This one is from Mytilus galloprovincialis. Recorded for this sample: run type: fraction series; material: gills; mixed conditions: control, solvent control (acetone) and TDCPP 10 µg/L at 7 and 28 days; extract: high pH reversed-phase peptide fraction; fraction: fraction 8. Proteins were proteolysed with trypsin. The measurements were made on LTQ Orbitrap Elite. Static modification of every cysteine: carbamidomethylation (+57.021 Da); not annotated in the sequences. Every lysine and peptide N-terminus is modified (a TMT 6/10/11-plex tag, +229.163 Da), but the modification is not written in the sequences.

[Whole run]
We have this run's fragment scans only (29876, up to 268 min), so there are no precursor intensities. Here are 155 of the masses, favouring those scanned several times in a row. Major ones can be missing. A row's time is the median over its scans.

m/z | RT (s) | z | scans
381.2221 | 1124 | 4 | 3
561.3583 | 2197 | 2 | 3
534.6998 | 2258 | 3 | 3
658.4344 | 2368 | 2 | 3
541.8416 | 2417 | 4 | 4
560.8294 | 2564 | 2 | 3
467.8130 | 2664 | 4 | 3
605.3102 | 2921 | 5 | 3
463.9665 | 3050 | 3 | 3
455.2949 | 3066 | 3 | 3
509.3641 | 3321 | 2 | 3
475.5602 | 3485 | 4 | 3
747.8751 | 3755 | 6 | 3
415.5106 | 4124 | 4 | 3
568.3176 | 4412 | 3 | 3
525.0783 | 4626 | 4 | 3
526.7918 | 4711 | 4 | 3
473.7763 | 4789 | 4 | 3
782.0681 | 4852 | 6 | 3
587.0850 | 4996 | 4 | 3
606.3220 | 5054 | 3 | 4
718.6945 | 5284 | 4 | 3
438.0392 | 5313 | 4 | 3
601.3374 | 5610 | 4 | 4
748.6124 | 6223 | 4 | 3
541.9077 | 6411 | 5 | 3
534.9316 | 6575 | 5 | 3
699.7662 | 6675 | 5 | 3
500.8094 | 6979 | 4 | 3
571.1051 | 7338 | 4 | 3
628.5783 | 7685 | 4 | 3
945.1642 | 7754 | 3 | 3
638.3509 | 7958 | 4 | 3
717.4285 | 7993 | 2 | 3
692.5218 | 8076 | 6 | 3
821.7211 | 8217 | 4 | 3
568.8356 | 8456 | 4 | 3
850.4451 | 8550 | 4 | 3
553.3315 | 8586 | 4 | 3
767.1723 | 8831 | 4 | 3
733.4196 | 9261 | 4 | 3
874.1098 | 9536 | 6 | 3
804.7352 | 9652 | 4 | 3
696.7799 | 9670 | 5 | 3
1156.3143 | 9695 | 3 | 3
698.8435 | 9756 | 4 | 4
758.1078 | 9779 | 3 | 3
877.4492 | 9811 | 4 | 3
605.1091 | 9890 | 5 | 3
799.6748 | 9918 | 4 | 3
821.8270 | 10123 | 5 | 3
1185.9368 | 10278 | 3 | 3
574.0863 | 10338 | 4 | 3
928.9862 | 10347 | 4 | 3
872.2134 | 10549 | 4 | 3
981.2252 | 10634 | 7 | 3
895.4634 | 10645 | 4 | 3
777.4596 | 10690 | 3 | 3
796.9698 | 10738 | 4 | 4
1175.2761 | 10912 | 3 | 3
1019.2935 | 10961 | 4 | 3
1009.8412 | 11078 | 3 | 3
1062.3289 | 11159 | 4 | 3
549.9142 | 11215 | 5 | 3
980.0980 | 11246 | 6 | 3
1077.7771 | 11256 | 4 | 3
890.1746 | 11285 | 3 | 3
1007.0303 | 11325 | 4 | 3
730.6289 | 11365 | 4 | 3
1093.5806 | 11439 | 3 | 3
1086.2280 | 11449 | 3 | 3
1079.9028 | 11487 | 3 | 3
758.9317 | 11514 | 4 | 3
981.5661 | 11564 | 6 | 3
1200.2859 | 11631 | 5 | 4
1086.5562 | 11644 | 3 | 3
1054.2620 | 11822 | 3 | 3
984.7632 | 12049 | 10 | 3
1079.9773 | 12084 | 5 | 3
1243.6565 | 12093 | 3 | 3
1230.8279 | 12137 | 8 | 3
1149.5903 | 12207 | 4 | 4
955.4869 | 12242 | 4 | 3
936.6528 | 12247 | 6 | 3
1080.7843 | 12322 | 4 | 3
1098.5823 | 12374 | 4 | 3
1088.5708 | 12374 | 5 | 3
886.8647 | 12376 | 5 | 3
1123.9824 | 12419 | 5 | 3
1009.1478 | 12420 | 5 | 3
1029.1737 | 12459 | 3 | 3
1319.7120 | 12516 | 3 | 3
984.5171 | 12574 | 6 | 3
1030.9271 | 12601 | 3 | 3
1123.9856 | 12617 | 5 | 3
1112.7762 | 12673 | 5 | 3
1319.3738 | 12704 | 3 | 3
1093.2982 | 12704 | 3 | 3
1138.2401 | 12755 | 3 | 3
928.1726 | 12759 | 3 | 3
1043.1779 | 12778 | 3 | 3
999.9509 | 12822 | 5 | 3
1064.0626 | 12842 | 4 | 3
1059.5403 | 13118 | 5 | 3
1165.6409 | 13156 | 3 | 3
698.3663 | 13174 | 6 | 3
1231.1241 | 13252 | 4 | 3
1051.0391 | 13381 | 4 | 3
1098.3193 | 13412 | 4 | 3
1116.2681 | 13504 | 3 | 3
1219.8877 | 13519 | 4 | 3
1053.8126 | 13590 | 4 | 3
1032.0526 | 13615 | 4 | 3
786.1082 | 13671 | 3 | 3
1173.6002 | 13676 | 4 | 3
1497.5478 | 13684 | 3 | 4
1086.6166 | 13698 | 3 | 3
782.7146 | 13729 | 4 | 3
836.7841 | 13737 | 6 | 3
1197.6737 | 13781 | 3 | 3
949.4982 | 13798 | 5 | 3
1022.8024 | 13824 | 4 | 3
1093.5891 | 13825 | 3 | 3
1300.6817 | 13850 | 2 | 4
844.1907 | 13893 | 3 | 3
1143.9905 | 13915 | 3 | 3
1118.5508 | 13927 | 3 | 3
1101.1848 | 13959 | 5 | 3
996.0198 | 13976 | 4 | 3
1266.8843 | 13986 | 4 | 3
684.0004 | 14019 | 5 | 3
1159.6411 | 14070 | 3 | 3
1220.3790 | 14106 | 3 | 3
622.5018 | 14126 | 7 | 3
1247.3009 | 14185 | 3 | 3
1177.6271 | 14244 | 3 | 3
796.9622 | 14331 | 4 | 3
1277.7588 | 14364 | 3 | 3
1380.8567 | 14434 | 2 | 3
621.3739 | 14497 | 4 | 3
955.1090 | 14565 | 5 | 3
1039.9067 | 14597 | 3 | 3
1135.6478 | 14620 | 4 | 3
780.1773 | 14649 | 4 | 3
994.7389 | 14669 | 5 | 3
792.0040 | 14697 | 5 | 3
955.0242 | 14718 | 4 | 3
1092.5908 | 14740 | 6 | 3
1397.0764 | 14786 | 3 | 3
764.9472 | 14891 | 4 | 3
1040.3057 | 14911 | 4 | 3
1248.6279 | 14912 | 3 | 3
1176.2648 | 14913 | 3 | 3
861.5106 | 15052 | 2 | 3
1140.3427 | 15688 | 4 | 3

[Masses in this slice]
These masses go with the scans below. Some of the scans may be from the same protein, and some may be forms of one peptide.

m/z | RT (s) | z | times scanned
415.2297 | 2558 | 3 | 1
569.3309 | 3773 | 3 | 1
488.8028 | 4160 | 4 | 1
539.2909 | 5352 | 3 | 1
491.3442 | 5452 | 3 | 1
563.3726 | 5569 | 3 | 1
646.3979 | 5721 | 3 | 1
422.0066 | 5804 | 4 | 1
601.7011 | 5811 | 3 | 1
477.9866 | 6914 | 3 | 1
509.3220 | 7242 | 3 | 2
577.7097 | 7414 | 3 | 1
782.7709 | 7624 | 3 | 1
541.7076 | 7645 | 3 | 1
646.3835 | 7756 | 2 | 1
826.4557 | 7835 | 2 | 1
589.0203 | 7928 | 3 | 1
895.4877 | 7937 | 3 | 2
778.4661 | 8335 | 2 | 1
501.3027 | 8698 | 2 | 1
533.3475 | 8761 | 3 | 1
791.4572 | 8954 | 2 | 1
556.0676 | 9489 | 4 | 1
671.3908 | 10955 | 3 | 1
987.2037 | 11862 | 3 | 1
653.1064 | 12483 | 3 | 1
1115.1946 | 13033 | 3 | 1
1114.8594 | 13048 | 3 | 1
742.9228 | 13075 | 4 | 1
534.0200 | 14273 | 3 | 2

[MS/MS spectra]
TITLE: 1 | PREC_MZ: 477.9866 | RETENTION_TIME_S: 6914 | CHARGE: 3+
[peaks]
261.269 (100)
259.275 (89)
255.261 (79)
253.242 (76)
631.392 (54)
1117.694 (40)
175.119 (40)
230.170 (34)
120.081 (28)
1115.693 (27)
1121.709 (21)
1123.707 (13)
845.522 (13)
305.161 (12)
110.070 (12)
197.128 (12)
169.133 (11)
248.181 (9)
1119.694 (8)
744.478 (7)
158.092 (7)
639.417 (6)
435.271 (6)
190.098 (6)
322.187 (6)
Potential peptides:
#1 KTLPVIFR [99%]
Protein: Uncharacterized protein (MGAL_10B047110, A0A8B6GI71)
Assignments:
* 120.081 = Imm-F
* 158.092 = y_1-NH3
* 175.119 = y_1
* 230.170 = whole tag
* 305.161 = y_2-NH3
* 322.187 = y_2
* 435.271 = y_3
* 631.392 = y_5
* 744.478 = y_6
* 845.522 = y_7

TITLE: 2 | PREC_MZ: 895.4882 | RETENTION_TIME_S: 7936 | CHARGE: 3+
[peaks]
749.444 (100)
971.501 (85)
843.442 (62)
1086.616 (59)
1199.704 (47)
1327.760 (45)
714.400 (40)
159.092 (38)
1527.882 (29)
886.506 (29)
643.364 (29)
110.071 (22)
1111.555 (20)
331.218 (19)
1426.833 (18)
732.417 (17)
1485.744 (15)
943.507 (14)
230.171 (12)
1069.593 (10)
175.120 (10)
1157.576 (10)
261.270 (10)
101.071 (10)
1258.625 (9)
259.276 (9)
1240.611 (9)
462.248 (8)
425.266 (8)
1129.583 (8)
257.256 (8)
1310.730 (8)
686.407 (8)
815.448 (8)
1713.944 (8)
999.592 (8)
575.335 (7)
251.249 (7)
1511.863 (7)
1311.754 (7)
Potential peptides:
#1 TPTNAEQWTVQLSIHPQVHLR [99%]
Protein: Fascin (MGAL_10B027908, A0A8B6FU64)
Assignments:
* 101.071 = Imm-Q
* 110.071 = Imm-H
* 159.092 = Imm-W
* 175.120 = y_1
* 230.171 = whole tag
* 331.218 = b_1
* 425.266 = y_3
* 462.248 = int HPQV
* 575.335 = int PQVHL
* 643.364 = b_4
* 686.407 = a_5
* 714.400 = b_5
* 732.417 = y_6-NH3
* 749.444 = y_6
* 815.448 = a_6
* 843.442 = b_6
* 886.506 = y_7
* 943.507 = a_7
* 971.501 = b_7
* 999.592 = y_8
* 1069.593 = y_9-NH3
* 1086.616 = y_9
* 1129.583 = a_8
* 1157.576 = b_8
* 1199.704 = y_10
* 1240.611 = b_9-H2O
* 1258.625 = b_9
* 1310.730 = y_11-NH3
* 1327.760 = y_11
* 1426.833 = y_12
* 1485.744 = b_11
* 1527.882 = y_13
* 1713.944 = y_14

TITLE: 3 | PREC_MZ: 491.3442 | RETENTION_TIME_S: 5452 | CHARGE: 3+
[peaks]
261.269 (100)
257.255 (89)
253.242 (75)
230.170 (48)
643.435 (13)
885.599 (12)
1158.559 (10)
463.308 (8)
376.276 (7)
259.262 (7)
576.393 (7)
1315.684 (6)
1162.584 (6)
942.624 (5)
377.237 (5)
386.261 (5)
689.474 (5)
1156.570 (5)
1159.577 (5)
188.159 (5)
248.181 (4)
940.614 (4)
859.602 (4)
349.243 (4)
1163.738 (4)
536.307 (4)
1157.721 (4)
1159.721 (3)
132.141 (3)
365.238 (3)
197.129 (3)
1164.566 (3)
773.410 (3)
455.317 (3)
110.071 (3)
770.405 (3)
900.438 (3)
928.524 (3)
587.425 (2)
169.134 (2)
Potential peptides:
#1 KPVLISK [90%]
Protein: FYVE-type domain-containing protein (MGAL_10B092344, A0A8B6BXM3)
Assignments:
* 230.170 = whole tag
* 376.276 = y_1
* 386.261 = y_5-NH3++
* 463.308 = y_2
* 576.393 = y_3
* 587.425 = b_1
* 689.474 = y_4
* 885.599 = y_6

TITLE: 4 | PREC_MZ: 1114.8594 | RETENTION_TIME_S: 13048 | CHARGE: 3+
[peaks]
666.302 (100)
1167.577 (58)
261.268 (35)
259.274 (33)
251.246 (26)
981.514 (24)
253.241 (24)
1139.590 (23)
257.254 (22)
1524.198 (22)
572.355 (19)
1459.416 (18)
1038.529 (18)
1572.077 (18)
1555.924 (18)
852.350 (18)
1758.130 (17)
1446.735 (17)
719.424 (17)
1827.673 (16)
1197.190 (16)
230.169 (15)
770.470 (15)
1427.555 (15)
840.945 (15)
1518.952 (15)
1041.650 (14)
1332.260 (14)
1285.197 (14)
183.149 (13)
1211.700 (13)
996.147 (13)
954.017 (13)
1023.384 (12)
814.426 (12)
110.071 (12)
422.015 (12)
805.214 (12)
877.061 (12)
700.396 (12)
Potential peptides:
#1 IQTFFDGEPLSPLGICHMSMADPFCSR [90%]
Protein: S-methyl-5'-thioadenosine phosphorylase (MGAL_10B008149, A0A8B6EJH7)
Assignments:
* 110.071 = Imm-H
* 230.169 = whole tag
* 572.355 = b_3
* 666.302 = y_5
* 719.424 = b_4
* 852.350 = y_7
* 981.514 = b_6
* 1038.529 = b_7
* 1139.590 = a_8
* 1167.577 = b_8
* 1446.735 = b_11-H2O

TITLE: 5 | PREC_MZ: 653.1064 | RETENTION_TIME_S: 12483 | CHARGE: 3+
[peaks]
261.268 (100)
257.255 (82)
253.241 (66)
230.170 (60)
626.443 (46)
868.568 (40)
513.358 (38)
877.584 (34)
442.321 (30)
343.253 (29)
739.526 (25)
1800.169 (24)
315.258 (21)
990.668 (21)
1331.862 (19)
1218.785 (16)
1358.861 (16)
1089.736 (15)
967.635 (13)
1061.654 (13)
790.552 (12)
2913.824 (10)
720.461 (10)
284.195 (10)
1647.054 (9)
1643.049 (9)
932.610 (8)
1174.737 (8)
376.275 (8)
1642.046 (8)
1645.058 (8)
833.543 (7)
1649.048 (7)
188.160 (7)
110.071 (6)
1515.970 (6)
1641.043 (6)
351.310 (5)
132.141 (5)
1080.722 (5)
Potential peptides:
#1 LVALIEVLSGKK [99%]
Protein: Calponin-homology (CH) domain-containing protein (MGAL_10B092334A, A0A8B6CFZ5)
Assignments:
* 230.170 = whole tag
* 284.195 = int VAL
* 315.258 = a_1
* 343.253 = b_1
* 376.275 = y_1
* 442.321 = b_2
* 513.358 = b_3
* 626.443 = b_4
* 739.526 = b_5
* 790.552 = y_3
* 868.568 = b_6
* 877.584 = y_4
* 967.635 = b_7
* 990.668 = y_5
* 1080.722 = b_8
* 1089.736 = y_6
* 1218.785 = y_7
* 1331.862 = y_8
* 1515.970 = y_10

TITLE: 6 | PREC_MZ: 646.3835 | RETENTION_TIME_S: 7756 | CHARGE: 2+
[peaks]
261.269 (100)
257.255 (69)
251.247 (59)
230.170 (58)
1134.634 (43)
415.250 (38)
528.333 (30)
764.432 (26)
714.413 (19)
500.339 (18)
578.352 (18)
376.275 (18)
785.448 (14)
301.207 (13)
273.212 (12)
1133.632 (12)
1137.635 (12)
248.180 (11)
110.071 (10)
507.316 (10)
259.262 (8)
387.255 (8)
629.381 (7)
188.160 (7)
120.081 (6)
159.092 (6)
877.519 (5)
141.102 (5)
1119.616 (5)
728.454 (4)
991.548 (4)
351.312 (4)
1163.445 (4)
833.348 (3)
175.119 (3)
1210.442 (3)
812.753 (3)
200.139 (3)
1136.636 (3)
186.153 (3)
Potential peptides:
#1 ANIWAMK [99%]
Protein: S-methyl-5'-thioadenosine phosphorylase (MGAL_10B008149, A0A8B6EJH7)
Assignments:
* 159.092 = Imm-W
* 230.170 = whole tag
* 273.212 = a_1
* 301.207 = b_1
* 376.275 = y_1
* 387.255 = a_2
* 415.250 = b_2
* 500.339 = a_3
* 507.316 = y_2
* 528.333 = b_3
* 578.352 = y_3
* 714.413 = b_4
* 764.432 = y_4
* 785.448 = b_5
* 877.519 = y_5

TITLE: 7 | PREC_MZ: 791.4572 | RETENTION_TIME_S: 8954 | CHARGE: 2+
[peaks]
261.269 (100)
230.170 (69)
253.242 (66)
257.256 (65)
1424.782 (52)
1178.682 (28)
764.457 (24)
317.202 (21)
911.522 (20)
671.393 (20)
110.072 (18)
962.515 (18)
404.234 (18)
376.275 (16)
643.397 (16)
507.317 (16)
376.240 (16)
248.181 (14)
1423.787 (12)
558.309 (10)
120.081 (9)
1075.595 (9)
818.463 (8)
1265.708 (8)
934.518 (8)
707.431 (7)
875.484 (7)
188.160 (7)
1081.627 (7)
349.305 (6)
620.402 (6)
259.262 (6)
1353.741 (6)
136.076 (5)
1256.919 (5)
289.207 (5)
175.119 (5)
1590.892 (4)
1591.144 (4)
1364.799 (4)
Potential peptides:
#1 SSPGLFGSIMK [99%]
Protein: Uncharacterized protein (MGAL_10B025606, A0A8B6HJK9)
Assignments:
* 120.081 = Imm-F
* 230.170 = whole tag
* 289.207 = a_1
* 317.202 = b_1
* 376.240 = a_2
* 376.275 = y_1
* 404.234 = b_2
* 507.317 = y_2
* 558.309 = b_4
* 620.402 = y_3
* 643.397 = a_5
* 671.393 = b_5
* 707.431 = y_4
* 764.457 = y_5
* 818.463 = b_6
* 875.484 = b_7
* 911.522 = y_6
* 934.518 = a_8
* 962.515 = b_8
* 1075.595 = b_9
* 1081.627 = y_8
* 1178.682 = y_9
* 1265.708 = y_10

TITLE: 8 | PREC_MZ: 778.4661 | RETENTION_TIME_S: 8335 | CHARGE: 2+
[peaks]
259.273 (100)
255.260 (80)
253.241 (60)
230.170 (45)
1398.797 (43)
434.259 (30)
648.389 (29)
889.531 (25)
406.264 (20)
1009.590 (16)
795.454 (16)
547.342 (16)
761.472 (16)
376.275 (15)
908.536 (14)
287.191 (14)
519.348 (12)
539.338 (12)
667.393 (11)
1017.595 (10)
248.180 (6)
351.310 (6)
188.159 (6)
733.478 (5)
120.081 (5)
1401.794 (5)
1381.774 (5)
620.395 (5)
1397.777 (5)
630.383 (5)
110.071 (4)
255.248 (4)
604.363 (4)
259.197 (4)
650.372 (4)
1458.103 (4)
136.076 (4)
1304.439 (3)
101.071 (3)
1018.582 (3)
Potential peptides:
#1 GFITLQQYK [99%]
Protein: EF-hand domain-containing protein (MGAL_10B030447, A0A8B6F888)
Assignments:
* 101.071 = Imm-Q
* 120.081 = Imm-F
* 136.076 = Imm-Y
* 230.170 = whole tag
* 259.197 = a_1
* 287.191 = b_1
* 376.275 = y_1
* 406.264 = a_2
* 434.259 = b_2
* 519.348 = a_3
* 539.338 = y_2
* 547.342 = b_3
* 620.395 = a_4
* 630.383 = b_4-H2O
* 648.389 = b_4
* 650.372 = y_3-NH3
* 667.393 = y_3
* 733.478 = a_5
* 761.472 = b_5
* 795.454 = y_4
* 889.531 = b_6
* 908.536 = y_5
* 1009.590 = y_6
* 1017.595 = b_7

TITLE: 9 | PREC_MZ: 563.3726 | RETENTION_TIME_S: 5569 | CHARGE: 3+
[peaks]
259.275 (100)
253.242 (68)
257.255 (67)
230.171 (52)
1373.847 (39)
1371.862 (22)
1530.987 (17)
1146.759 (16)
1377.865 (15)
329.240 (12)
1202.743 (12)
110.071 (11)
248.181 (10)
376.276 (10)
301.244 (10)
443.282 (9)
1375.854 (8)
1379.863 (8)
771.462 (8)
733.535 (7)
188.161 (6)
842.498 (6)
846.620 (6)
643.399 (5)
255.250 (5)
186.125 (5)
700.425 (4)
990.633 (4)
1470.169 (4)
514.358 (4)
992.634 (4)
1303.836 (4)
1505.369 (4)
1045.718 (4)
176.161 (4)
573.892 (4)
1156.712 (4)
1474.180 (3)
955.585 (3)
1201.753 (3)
Potential peptides:
#1 VNVTGAALKK [99%]
Protein: Fascin (MGAL_10B027908, A0A8B6FU64)
Assignments:
* 230.171 = whole tag
* 301.244 = a_1
* 329.240 = b_1
* 376.276 = y_1
* 443.282 = b_2
* 514.358 = a_3
* 573.892 = y_7++
* 643.399 = b_4
* 700.425 = b_5
* 733.535 = y_2
* 771.462 = b_6
* 842.498 = b_7
* 846.620 = y_3
* 955.585 = b_8
* 1045.718 = y_6
* 1146.759 = y_7

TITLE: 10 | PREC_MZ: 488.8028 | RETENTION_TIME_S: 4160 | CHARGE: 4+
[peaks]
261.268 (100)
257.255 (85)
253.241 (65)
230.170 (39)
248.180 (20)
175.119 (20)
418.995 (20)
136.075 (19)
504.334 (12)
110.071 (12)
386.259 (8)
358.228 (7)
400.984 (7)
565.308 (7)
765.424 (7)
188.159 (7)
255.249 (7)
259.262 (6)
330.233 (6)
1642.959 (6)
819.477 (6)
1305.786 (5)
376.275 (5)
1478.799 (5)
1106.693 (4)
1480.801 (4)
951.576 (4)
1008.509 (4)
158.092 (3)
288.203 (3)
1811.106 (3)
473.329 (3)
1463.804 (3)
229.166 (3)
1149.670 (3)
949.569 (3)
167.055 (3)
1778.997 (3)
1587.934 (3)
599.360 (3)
Potential peptides:
#1 KKNESLNYLR [90%]
Protein: Charged multivesicular body protein 1 (MGAL_10B039474, A0A8B6G3E3)
Assignments:
* 136.075 = Imm-Y
* 158.092 = y_1-NH3
* 175.119 = y_1
* 230.170 = whole tag
* 288.203 = y_2
* 565.308 = y_4
* 765.424 = y_6
* 1008.509 = y_8

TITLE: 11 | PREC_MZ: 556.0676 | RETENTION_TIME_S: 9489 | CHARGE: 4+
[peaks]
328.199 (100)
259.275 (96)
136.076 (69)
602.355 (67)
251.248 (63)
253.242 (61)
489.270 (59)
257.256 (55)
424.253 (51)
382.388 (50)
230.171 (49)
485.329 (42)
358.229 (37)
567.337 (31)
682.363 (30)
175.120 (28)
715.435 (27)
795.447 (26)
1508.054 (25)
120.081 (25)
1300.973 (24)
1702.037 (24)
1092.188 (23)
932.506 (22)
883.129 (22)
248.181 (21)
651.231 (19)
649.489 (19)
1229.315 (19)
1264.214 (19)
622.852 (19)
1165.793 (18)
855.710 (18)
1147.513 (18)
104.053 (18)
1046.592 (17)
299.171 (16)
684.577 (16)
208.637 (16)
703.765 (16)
Potential peptides:
#1 QMLIAVQYLHLN(deam)GVVHR [98%]
Protein: Calcium/calmodulin-dependent protein kinase type IV (MGAL_10B034650, A0A8B6F0Y2)
Assignments:
* 104.053 = Imm-M
* 136.076 = Imm-Y
* 175.120 = y_1
* 230.171 = whole tag
* 299.171 = int AVQ
* 358.229 = b_1
* 489.270 = b_2
* 567.337 = y_5
* 602.355 = b_3
* 682.363 = y_6
* 715.435 = b_4
* 795.447 = y_7
* 932.506 = y_8

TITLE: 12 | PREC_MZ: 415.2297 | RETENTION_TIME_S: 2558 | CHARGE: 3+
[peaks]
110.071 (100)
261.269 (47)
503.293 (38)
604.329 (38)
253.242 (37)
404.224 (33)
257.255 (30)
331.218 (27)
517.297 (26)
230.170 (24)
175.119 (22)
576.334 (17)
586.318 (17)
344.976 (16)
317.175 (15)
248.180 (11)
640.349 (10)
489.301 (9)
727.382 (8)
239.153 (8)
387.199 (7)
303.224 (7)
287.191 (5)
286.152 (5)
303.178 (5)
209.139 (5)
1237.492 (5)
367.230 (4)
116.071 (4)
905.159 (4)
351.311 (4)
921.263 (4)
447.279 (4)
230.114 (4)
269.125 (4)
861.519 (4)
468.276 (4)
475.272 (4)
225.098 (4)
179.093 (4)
Potential peptides:
#1 TWSHVTQR [99%]
Protein: Calcyclin-binding protein (MGAL_10B089095, A0A8B6CEY4)
Assignments:
* 110.071 = Imm-H
* 175.119 = y_1
* 225.098 = int SH
* 230.114 = int TQ
* 230.170 = whole tag
* 286.152 = y_2-NH3
* 303.178 = y_2
* 303.224 = a_1
* 331.218 = b_1
* 387.199 = y_3-NH3
* 404.224 = y_3
* 489.301 = a_2
* 503.293 = y_4
* 517.297 = b_2
* 576.334 = a_3
* 586.318 = b_3-H2O
* 604.329 = b_3
* 640.349 = y_5
* 727.382 = y_6

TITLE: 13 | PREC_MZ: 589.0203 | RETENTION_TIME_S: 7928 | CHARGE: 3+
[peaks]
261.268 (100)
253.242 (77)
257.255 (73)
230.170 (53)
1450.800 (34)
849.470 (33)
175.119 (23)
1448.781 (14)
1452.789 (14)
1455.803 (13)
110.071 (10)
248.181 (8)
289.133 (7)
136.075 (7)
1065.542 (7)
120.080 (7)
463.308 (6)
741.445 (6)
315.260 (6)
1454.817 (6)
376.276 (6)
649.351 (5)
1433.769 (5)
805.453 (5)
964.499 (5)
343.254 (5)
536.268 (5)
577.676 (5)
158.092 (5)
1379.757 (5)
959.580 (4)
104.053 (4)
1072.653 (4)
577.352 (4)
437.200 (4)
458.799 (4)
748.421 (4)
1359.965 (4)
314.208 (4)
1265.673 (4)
Potential peptides:
#1 IKTDTVLVMMR [99%]
Protein: Calcyclin-binding protein (MGAL_10B089095, A0A8B6CEY4)
Assignments:
* 104.053 = Imm-M
* 158.092 = y_1-NH3
* 175.119 = y_1
* 230.170 = whole tag
* 289.133 = y_2-NH3
* 315.260 = a_1
* 343.254 = b_1
* 437.200 = y_3
* 458.799 = b_4++
* 536.268 = y_4
* 649.351 = y_5
* 748.421 = y_6
* 849.470 = y_7
* 964.499 = y_8
* 1065.542 = y_9

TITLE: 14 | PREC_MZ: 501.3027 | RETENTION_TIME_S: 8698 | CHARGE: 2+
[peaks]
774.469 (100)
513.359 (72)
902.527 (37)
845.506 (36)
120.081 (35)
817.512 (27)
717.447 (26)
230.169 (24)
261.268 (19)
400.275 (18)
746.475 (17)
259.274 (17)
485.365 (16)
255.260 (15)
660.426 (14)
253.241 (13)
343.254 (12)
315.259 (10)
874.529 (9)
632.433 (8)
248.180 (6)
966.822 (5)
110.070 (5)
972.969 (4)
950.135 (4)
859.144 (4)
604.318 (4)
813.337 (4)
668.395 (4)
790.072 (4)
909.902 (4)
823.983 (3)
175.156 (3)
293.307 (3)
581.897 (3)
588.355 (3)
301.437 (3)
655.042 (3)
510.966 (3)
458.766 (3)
Potential peptides: no confident match

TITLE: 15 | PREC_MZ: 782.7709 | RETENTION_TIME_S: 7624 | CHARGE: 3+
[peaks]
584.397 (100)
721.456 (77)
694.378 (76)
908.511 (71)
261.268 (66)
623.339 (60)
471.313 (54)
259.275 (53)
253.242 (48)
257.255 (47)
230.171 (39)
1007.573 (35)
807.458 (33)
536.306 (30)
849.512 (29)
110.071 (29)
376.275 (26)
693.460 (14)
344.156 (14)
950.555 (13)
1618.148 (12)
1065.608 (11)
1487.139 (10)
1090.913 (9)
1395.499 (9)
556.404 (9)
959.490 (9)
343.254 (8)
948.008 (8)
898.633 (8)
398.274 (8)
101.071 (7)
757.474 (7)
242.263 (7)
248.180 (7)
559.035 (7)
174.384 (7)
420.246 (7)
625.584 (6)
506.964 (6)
Potential peptides:
#1 IQLHQTNQFVTLASCK [99%]
Protein: Uncharacterized protein (MGAL_10B025606, A0A8B6HJK9)
Assignments:
* 101.071 = Imm-Q
* 110.071 = Imm-H
* 230.171 = whole tag
* 343.254 = b_1
* 344.156 = int QTN
* 376.275 = y_1
* 471.313 = b_2
* 536.306 = y_2
* 556.404 = a_3
* 584.397 = b_3
* 623.339 = y_3
* 693.460 = a_4
* 694.378 = y_4
* 721.456 = b_4
* 807.458 = y_5
* 849.512 = b_5
* 908.511 = y_6
* 950.555 = b_6
* 1007.573 = y_7

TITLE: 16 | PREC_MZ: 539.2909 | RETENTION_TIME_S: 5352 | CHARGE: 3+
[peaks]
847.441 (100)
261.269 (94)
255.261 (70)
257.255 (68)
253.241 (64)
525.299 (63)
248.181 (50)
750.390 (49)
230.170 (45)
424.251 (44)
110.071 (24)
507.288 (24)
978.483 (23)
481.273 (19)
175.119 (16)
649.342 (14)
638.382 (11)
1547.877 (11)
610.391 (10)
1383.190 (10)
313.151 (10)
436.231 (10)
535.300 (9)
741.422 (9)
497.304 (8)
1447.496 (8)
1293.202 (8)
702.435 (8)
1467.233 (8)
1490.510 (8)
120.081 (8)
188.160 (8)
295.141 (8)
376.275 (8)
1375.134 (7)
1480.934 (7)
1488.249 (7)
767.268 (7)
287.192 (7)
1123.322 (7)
Potential peptides:
#1 GHTIMPTNVNFR [99%]
Protein: S-methyl-5'-thioadenosine phosphorylase (MGAL_10B008149, A0A8B6EJH7)
Assignments:
* 110.071 = Imm-H
* 120.081 = Imm-F
* 175.119 = y_1
* 230.170 = whole tag
* 287.192 = b_1
* 295.141 = int PTN-H2O
* 313.151 = int PTN
* 424.251 = b_2
* 436.231 = y_3
* 497.304 = a_3
* 507.288 = b_3-H2O
* 525.299 = b_3
* 535.300 = y_4
* 610.391 = a_4
* 638.382 = b_4
* 649.342 = y_5
* 750.390 = y_6
* 847.441 = y_7
* 978.483 = y_8

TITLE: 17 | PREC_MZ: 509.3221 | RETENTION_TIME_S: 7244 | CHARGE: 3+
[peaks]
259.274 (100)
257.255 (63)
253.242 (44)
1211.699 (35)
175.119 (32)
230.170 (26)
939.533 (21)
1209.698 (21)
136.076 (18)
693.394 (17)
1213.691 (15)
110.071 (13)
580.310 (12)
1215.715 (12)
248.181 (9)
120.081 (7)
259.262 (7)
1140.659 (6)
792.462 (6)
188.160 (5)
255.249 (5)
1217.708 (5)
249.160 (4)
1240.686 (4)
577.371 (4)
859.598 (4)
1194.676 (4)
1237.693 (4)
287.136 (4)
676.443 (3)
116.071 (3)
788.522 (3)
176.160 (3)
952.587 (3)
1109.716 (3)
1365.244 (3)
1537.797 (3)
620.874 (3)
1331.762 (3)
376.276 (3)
Potential peptides:
#1 KFVIYIER [99%]
Protein: KOW domain-containing protein (MGAL_10B092394B, A0A8B6C7M5)
Assignments:
* 120.081 = Imm-F
* 136.076 = Imm-Y
* 175.119 = y_1
* 230.170 = whole tag
* 287.136 = y_2-NH3
* 580.310 = y_4
* 693.394 = y_5
* 792.462 = y_6
* 939.533 = y_7
* 1109.716 = b_5

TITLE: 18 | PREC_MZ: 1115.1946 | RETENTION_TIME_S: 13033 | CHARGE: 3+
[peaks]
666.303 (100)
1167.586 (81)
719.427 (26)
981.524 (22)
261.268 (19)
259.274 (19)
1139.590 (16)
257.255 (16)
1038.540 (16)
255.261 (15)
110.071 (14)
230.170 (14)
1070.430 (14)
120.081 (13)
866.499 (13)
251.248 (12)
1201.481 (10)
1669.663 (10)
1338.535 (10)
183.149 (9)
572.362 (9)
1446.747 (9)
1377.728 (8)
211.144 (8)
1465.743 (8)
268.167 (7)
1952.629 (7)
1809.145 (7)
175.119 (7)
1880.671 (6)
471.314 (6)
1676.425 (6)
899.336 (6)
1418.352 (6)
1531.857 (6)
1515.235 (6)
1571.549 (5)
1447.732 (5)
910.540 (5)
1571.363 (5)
Potential peptides:
#1 IQTFFDGEPLSPLGICHMSMADPFCSR as its M+1 isotope [99%]
Protein: S-methyl-5'-thioadenosine phosphorylase (MGAL_10B008149, A0A8B6EJH7)
Assignments:
* 110.071 = Imm-H
* 120.081 = Imm-F
* 175.119 = y_1
* 183.149 = int PL-CO
* 211.144 = int PL
* 230.170 = whole tag
* 268.167 = int PLG
* 471.314 = b_2
* 572.362 = b_3
* 666.303 = y_5
* 719.427 = b_4
* 866.499 = b_5
* 981.524 = b_6
* 1038.540 = b_7
* 1070.430 = y_9
* 1139.590 = a_8
* 1167.586 = b_8
* 1201.481 = y_10
* 1338.535 = y_11
* 1377.728 = b_10
* 1446.747 = b_11-H2O
* 1447.732 = b_11-NH3

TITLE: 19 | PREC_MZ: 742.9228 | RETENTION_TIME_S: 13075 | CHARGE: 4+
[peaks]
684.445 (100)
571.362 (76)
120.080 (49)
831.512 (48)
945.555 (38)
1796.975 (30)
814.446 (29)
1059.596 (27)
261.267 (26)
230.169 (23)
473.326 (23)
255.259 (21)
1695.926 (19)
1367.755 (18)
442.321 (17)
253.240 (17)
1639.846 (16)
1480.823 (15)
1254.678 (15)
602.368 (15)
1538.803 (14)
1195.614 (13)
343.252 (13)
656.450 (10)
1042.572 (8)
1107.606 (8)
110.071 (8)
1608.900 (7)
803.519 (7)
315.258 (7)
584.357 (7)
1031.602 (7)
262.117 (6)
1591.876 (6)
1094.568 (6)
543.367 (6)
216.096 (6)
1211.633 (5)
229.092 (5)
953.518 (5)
Potential peptides:
#1 IVELFNNLTSQLIFHRPDEPK [99%]
Protein: EF-hand domain-containing protein (MGAL_10B030447, A0A8B6F888)
Assignments:
* 110.071 = Imm-H
* 120.080 = Imm-F
* 216.096 = int SQ
* 229.092 = int NN
* 230.169 = whole tag
* 262.117 = int FN
* 315.258 = a_1
* 343.252 = b_1
* 442.321 = b_2
* 473.326 = y_2
* 543.367 = a_3
* 571.362 = b_3
* 584.357 = y_3-H2O
* 602.368 = y_3
* 656.450 = a_4
* 684.445 = b_4
* 803.519 = a_5
* 814.446 = y_5
* 831.512 = b_5
* 945.555 = b_6
* 953.518 = y_6-NH3
* 1031.602 = a_7
* 1042.572 = b_7-NH3
* 1059.596 = b_7
* 1107.606 = y_7
* 1254.678 = y_8
* 1367.755 = y_9
* 1591.876 = y_11-NH3
* 1608.900 = y_11
* 1695.926 = y_12
* 1796.975 = y_13

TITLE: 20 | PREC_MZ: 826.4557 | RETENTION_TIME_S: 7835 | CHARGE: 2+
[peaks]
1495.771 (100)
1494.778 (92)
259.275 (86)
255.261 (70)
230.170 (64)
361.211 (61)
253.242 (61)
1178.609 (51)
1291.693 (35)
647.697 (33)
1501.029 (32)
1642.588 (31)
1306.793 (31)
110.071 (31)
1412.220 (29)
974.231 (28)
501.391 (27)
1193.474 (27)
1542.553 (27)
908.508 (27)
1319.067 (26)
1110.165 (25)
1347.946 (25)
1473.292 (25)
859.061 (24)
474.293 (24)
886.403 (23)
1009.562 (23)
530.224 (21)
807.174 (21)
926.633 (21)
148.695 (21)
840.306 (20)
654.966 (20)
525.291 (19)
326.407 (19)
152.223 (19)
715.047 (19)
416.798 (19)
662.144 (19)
Potential peptides:
#1 MIYISATPVGTNR [90%]
Protein: Galectin (A0A0C5PIW4)
Assignments:
* 230.170 = whole tag
* 361.211 = b_1
* 474.293 = b_2
* 908.508 = b_6
* 1009.562 = b_7
* 1178.609 = y_11
* 1291.693 = y_12

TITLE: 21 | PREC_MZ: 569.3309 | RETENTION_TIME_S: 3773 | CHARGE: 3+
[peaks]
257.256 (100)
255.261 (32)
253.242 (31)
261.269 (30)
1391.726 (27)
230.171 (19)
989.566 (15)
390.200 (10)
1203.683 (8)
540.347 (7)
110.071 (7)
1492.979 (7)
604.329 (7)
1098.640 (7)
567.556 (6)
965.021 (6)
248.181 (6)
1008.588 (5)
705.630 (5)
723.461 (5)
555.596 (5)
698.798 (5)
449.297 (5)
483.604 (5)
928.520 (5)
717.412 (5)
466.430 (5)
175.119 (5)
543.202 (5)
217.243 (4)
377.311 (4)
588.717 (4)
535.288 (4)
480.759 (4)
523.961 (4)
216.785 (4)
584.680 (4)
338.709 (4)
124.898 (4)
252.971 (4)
Potential peptides:
#1 CITITQNNKR [90%]
Protein: Uncharacterized protein (MGAL_10B044265, A0A8B6BHE2)
Assignments:
* 175.119 = y_1
* 230.171 = whole tag
* 390.200 = b_1
* 604.329 = b_3
* 717.412 = b_4
* 928.520 = b_6-H2O
* 989.566 = y_6
* 1203.683 = y_8

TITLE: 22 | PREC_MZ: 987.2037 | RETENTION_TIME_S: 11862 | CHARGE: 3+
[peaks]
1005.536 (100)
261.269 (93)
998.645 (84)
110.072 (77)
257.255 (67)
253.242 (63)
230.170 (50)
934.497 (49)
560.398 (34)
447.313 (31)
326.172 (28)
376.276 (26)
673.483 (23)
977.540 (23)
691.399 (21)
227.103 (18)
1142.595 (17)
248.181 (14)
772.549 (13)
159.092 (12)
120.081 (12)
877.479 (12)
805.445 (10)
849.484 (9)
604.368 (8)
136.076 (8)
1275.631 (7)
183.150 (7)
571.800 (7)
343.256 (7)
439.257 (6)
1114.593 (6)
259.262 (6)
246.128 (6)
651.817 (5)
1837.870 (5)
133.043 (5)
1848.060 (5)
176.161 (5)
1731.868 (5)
Potential peptides:
#1 LFNSWGAHCINMTTVPEVILAK [99%]
Protein: S-methyl-5'-thioadenosine phosphorylase (MGAL_10B008149, A0A8B6EJH7)
Assignments:
* 110.072 = Imm-H
* 120.081 = Imm-F
* 133.043 = Imm-C(cam)
* 159.092 = Imm-W
* 227.103 = int PE
* 230.170 = whole tag
* 326.172 = int VPE
* 343.256 = b_1
* 376.276 = y_1
* 439.257 = int PEVI
* 447.313 = y_2
* 560.398 = y_3
* 571.800 = b_8++
* 604.368 = b_3
* 651.817 = b_9++
* 673.483 = y_4
* 691.399 = b_4
* 772.549 = y_5
* 849.484 = a_5
* 877.479 = b_5
* 934.497 = b_6
* 977.540 = a_7
* 998.645 = y_7
* 1005.536 = b_7
* 1142.595 = b_8

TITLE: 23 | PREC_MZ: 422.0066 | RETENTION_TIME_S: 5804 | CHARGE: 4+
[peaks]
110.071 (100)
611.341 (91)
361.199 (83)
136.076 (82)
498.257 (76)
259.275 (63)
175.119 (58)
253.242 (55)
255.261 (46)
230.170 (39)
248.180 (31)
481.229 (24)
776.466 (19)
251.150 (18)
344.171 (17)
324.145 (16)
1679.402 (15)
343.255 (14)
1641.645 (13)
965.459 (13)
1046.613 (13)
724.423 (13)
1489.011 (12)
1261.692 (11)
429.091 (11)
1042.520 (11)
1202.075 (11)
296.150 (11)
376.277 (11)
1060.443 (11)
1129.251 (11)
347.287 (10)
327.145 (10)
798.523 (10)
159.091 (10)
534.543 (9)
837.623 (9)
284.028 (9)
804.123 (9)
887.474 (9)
Potential peptides:
#1 KPNYLLHWR [99%]
Protein: PBZ-type domain-containing protein (MGAL_10B003365, A0A8B6FST6)
Assignments:
* 110.071 = Imm-H
* 136.076 = Imm-Y
* 159.091 = Imm-W
* 175.119 = y_1
* 230.170 = whole tag
* 251.150 = int LH
* 296.150 = int HW-CO
* 324.145 = int HW
* 344.171 = y_2-NH3
* 361.199 = y_2
* 481.229 = y_3-NH3
* 498.257 = y_3
* 611.341 = y_4
* 724.423 = y_5
* 798.523 = b_3

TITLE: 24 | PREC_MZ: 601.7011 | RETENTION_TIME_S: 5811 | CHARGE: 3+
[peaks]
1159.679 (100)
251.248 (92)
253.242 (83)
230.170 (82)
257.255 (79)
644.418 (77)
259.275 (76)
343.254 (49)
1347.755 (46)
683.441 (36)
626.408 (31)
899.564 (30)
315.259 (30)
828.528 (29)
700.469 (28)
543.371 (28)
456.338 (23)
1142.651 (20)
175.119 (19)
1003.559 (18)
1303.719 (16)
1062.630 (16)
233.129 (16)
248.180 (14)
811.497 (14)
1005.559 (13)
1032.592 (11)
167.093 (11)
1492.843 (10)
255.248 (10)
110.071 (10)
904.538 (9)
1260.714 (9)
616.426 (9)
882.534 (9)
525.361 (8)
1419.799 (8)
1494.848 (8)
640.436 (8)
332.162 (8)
Potential peptides:
#1 LISTPYAGAPAKR [99%]
Protein: Uncharacterized protein (MGAL_10B025606, A0A8B6HJK9)
Assignments:
* 175.119 = y_1
* 230.170 = whole tag
* 315.259 = a_1
* 332.162 = int PYA
* 343.254 = b_1
* 456.338 = b_2
* 525.361 = b_3-H2O
* 543.371 = b_3
* 616.426 = a_4
* 626.408 = b_4-H2O
* 644.418 = b_4
* 683.441 = y_4-NH3
* 700.469 = y_4
* 811.497 = y_6-NH3
* 828.528 = y_6
* 882.534 = y_7-NH3
* 899.564 = y_7
* 904.538 = b_6
* 1032.592 = b_8
* 1062.630 = y_8
* 1142.651 = y_9-NH3
* 1159.679 = y_9
* 1347.755 = y_11

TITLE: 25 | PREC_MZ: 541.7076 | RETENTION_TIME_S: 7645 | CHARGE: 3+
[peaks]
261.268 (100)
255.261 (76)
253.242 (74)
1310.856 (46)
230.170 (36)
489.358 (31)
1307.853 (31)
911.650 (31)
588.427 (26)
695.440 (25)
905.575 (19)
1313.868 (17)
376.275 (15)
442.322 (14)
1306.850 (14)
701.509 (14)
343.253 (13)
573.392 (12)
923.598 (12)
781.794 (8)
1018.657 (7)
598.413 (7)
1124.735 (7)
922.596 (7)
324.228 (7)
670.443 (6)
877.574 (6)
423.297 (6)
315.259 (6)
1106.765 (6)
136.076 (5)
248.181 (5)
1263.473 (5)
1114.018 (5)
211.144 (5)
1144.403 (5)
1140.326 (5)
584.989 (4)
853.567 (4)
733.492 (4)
Potential peptides:
#1 IVNRPLLVLK [99%]
Protein: Fascin (MGAL_10B027908, A0A8B6FU64)
Assignments:
* 230.170 = whole tag
* 315.259 = a_1
* 324.228 = int PLL
* 343.253 = b_1
* 376.275 = y_1
* 423.297 = int PLLV
* 442.322 = b_2
* 489.358 = y_2
* 588.427 = y_3
* 695.440 = b_4-NH3
* 701.509 = y_4
* 905.575 = b_6-NH3
* 911.650 = y_6
* 922.596 = b_6
* 1018.657 = b_7-NH3

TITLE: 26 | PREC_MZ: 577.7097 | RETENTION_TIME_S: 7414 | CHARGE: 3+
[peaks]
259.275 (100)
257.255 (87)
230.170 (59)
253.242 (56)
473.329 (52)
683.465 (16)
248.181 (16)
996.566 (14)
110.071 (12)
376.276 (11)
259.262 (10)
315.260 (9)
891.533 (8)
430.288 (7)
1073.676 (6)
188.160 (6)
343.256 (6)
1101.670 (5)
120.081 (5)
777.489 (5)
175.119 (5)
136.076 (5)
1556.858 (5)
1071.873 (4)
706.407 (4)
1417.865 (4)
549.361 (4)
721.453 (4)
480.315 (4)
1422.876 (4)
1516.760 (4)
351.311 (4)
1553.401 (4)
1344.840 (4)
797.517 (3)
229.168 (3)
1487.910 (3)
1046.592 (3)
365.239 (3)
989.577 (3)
Potential peptides:
#1 LSFKNPLPK [90%]
Protein: Transglutaminase C-terminal domain-containing protein (MGAL_10B033971, A0A8B6FG43)
Assignments:
* 120.081 = Imm-F
* 230.170 = whole tag
* 315.260 = a_1
* 343.256 = b_1
* 376.276 = y_1
* 430.288 = b_2
* 473.329 = y_2
* 549.361 = a_3
* 683.465 = y_4
* 797.517 = y_5

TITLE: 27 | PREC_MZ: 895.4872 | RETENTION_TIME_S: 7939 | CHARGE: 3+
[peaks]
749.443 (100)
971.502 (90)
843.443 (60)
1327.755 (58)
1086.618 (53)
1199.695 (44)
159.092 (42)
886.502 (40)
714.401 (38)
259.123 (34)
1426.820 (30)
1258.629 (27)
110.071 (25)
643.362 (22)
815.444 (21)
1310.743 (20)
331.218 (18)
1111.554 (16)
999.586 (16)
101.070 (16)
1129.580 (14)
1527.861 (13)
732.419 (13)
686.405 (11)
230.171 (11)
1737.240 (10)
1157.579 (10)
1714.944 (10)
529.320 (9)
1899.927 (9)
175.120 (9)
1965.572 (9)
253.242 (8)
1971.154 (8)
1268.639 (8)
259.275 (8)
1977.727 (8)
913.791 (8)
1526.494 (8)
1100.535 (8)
Same precursor as scan 2 and at about the same time. Shared peaks include that scan's y_1, y_6, y_7, y_8, y_9, y_10, y_11 and y_12.
Potential peptides:
#1 TPTNAEQWTVQLSIHPQVHLR [99%]
Protein: Fascin (MGAL_10B027908, A0A8B6FU64)
Assignments:
* 101.070 = Imm-Q
* 110.071 = Imm-H
* 159.092 = Imm-W
* 175.120 = y_1
* 230.171 = whole tag
* 331.218 = b_1
* 529.320 = b_3
* 643.362 = b_4
* 686.405 = a_5
* 714.401 = b_5
* 732.419 = y_6-NH3
* 749.443 = y_6
* 815.444 = a_6
* 843.443 = b_6
* 886.502 = y_7
* 971.502 = b_7
* 999.586 = y_8
* 1086.618 = y_9
* 1129.580 = a_8
* 1157.579 = b_8
* 1199.695 = y_10
* 1258.629 = b_9
* 1310.743 = y_11-NH3
* 1327.755 = y_11
* 1426.820 = y_12

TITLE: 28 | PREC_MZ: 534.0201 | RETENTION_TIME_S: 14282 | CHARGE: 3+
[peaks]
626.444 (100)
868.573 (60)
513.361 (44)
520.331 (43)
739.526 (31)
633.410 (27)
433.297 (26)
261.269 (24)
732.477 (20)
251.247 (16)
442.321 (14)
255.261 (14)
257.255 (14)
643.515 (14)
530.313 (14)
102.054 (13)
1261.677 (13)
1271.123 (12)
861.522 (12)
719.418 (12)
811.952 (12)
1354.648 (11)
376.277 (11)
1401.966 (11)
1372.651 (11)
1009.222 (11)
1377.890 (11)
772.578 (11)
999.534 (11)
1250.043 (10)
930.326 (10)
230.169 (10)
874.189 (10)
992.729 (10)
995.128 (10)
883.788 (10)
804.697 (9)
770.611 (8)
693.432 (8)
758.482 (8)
Relative to scan 5, this peptide measures about 357.26 Da lighter. Shared peaks include that scan's b_2, b_3, b_4, b_5, b_6 and y_1. Moved by the same mass: that scan's y_3 to 433.297 (y_2 here), y_4 to 520.331 (y_3 here), y_5 to 633.410 (y_4 here), y_6 to 732.477 (y_5 here), y_7 to 861.522 (y_6 here).
Potential peptides:
#1 LVALIEVLSGK [99%]
Protein: Calponin-homology (CH) domain-containing protein (MGAL_10B092334A, A0A8B6CFZ5)
Assignments:
* 102.054 = Imm-E
* 230.169 = whole tag
* 376.277 = y_1
* 433.297 = y_2
* 442.321 = b_2
* 513.361 = b_3
* 520.331 = y_3
* 626.444 = b_4
* 633.410 = y_4
* 732.477 = y_5
* 739.526 = b_5
* 861.522 = y_6
* 868.573 = b_6

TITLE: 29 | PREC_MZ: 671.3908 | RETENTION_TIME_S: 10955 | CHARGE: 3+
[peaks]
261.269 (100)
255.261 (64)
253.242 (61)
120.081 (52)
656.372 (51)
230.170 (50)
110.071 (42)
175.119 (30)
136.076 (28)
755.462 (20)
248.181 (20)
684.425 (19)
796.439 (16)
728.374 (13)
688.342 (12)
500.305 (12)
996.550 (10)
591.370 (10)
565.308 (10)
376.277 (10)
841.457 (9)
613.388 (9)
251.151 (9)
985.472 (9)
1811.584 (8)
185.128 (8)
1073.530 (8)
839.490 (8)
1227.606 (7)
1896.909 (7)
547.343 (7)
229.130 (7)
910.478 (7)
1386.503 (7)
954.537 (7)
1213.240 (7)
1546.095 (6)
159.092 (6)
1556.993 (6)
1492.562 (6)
Potential peptides:
#1 GVNIAALGTFTFSQK [99%]
Protein: CCDC81 HU domain-containing protein (MGAL_10B071219, A0A8B6FUQ9)
Assignments:
* 120.081 = Imm-F
* 230.170 = whole tag
* 376.277 = y_1
* 500.305 = b_3
* 591.370 = y_3
* 613.388 = b_4
* 684.425 = b_5
* 755.462 = b_6
* 839.490 = y_5

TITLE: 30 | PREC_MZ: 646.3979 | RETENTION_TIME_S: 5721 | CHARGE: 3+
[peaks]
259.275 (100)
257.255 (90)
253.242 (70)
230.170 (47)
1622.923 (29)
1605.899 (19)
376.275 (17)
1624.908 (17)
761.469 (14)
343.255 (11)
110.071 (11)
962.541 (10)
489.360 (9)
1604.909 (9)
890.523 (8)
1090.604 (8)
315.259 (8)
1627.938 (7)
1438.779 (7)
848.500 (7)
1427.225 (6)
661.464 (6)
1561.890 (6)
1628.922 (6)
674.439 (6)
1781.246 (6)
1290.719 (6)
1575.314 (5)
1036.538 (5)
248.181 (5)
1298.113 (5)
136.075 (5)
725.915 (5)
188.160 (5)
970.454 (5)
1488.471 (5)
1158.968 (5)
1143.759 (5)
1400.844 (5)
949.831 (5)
Potential peptides:
#1 IFKQNSSNALK [99%]
Protein: S-methyl-5'-thioadenosine phosphorylase (MGAL_10B008149, A0A8B6EJH7)
Assignments:
* 230.170 = whole tag
* 315.259 = a_1
* 343.255 = b_1
* 376.275 = y_1
* 489.360 = y_2
* 674.439 = y_4
* 761.469 = y_5
* 848.500 = y_6
* 962.541 = y_7
* 1090.604 = y_8
* 1561.890 = b_10

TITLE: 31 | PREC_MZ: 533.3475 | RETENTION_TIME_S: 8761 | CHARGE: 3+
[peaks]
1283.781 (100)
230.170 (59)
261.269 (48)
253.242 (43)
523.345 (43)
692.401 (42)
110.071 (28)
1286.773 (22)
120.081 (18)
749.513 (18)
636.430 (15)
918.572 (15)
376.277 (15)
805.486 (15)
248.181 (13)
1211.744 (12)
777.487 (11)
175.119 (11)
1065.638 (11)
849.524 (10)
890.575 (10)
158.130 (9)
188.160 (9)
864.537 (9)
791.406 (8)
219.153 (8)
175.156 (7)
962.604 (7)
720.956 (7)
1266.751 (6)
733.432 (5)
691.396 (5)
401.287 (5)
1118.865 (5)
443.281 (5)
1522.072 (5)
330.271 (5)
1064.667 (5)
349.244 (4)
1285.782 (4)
Potential peptides:
#1 FKDLIFK [99%]
Protein: Uncharacterized protein (MGAL_10B044265, A0A8B6BHE2)
Assignments:
* 120.081 = Imm-F
* 230.170 = whole tag
* 349.244 = a_1
* 376.277 = y_1
* 523.345 = y_2
* 636.430 = y_3
* 749.513 = y_4
* 849.524 = b_3
* 864.537 = y_5
* 962.604 = b_4

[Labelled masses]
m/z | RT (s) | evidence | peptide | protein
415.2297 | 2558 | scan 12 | TWSHVTQR | Calcyclin-binding protein (A0A8B6CEY4)
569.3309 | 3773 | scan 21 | CITITQNNKR | Uncharacterized protein (A0A8B6BHE2)
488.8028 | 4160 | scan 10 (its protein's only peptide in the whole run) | KKNESLNYLR | Charged multivesicular body protein 1 (A0A8B6G3E3) (rests on one peptide)
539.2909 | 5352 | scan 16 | GHTIMPTNVNFR | S-methyl-5'-thioadenosine phosphorylase (A0A8B6EJH7)
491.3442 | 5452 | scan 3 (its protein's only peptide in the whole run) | KPVLISK | FYVE-type domain-containing protein (A0A8B6BXM3) (rests on one peptide)
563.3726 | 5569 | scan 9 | VNVTGAALKK | Fascin (A0A8B6FU64)
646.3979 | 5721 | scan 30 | IFKQNSSNALK | S-methyl-5'-thioadenosine phosphorylase (A0A8B6EJH7)
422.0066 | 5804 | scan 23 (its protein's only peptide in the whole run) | KPNYLLHWR | PBZ-type domain-containing protein (A0A8B6FST6) (rests on one peptide)
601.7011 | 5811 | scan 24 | LISTPYAGAPAKR | Uncharacterized protein (A0A8B6HJK9)
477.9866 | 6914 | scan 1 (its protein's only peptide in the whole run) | KTLPVIFR | Uncharacterized protein (A0A8B6GI71) (rests on one peptide)
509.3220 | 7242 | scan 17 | KFVIYIER | KOW domain-containing protein (A0A8B6C7M5)
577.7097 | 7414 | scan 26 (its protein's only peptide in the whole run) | LSFKNPLPK | Transglutaminase C-terminal domain-containing protein (A0A8B6FG43) (rests on one peptide)
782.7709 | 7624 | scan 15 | IQLHQTNQFVTLASCK | Uncharacterized protein (A0A8B6HJK9)
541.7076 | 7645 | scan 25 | IVNRPLLVLK | Fascin (A0A8B6FU64)
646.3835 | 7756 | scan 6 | ANIWAMK | S-methyl-5'-thioadenosine phosphorylase (A0A8B6EJH7)
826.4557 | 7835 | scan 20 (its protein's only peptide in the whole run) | MIYISATPVGTNR | Galectin (A0A0C5PIW4) (rests on one peptide)
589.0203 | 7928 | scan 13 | IKTDTVLVMMR | Calcyclin-binding protein (A0A8B6CEY4)
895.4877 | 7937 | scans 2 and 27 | TPTNAEQWTVQLSIHPQVHLR | Fascin (A0A8B6FU64)
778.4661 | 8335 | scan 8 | GFITLQQYK | EF-hand domain-containing protein (A0A8B6F888)
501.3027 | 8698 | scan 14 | no label | -
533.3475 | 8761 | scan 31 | FKDLIFK | Uncharacterized protein (A0A8B6BHE2)
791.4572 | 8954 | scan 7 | SSPGLFGSIMK | Uncharacterized protein (A0A8B6HJK9)
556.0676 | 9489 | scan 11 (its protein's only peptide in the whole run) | QMLIAVQYLHLN(deam)GVVHR | Calcium/calmodulin-dependent protein kinase type IV (A0A8B6F0Y2) (rests on one peptide)
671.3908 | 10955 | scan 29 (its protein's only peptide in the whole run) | GVNIAALGTFTFSQK | CCDC81 HU domain-containing protein (A0A8B6FUQ9) (rests on one peptide)
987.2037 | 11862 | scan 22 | LFNSWGAHCINMTTVPEVILAK | S-methyl-5'-thioadenosine phosphorylase (A0A8B6EJH7)
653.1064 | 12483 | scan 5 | LVALIEVLSGKK | Calponin-homology (CH) domain-containing protein (A0A8B6CFZ5)
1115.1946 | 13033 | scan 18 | IQTFFDGEPLSPLGICHMSMADPFCSR as its M+1 isotope | S-methyl-5'-thioadenosine phosphorylase (A0A8B6EJH7)
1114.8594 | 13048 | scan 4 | IQTFFDGEPLSPLGICHMSMADPFCSR | S-methyl-5'-thioadenosine phosphorylase (A0A8B6EJH7)
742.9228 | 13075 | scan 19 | IVELFNNLTSQLIFHRPDEPK | EF-hand domain-containing protein (A0A8B6F888)
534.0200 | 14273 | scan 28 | LVALIEVLSGK | Calponin-homology (CH) domain-containing protein (A0A8B6CFZ5)

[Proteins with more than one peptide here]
- Scans 2, 9, 25 and 27: 3 peptides of Fascin (MGAL_10B027908, A0A8B6FU64). These scans cover residues 36-45, 129-149 and 385-394 of its 502 residues.
- Scans 4, 6, 16, 18, 22 and 30: 5 peptides of S-methyl-5'-thioadenosine phosphorylase (MGAL_10B008149, A0A8B6EJH7). These scans cover residues 59-77, 116-142, 180-201 and 234-244 of its 279 residues.
- Scans 5 and 28: 2 peptides of Calponin-homology (CH) domain-containing protein (MGAL_10B092334A, A0A8B6CFZ5). These scans cover residues 66-77 of its 452 residues.
- Scans 7, 15 and 24: 3 peptides of Uncharacterized protein (MGAL_10B025606, A0A8B6HJK9). These scans cover residues 39-49, 172-187 and 220-232 of its 232 residues.
- Scans 8 and 19: 2 peptides of EF-hand domain-containing protein (MGAL_10B030447, A0A8B6F888). These scans cover residues 26-46 and 88-96 of its 141 residues.
- Scans 12 and 13: 2 peptides of Calcyclin-binding protein (MGAL_10B089095, A0A8B6CEY4). These scans cover residues 144-154 and 160-167 of its 224 residues.
- Scans 21 and 31: 2 peptides of Uncharacterized protein (MGAL_10B044265, A0A8B6BHE2). These scans cover residues 52-61 and 365-371 of its 371 residues.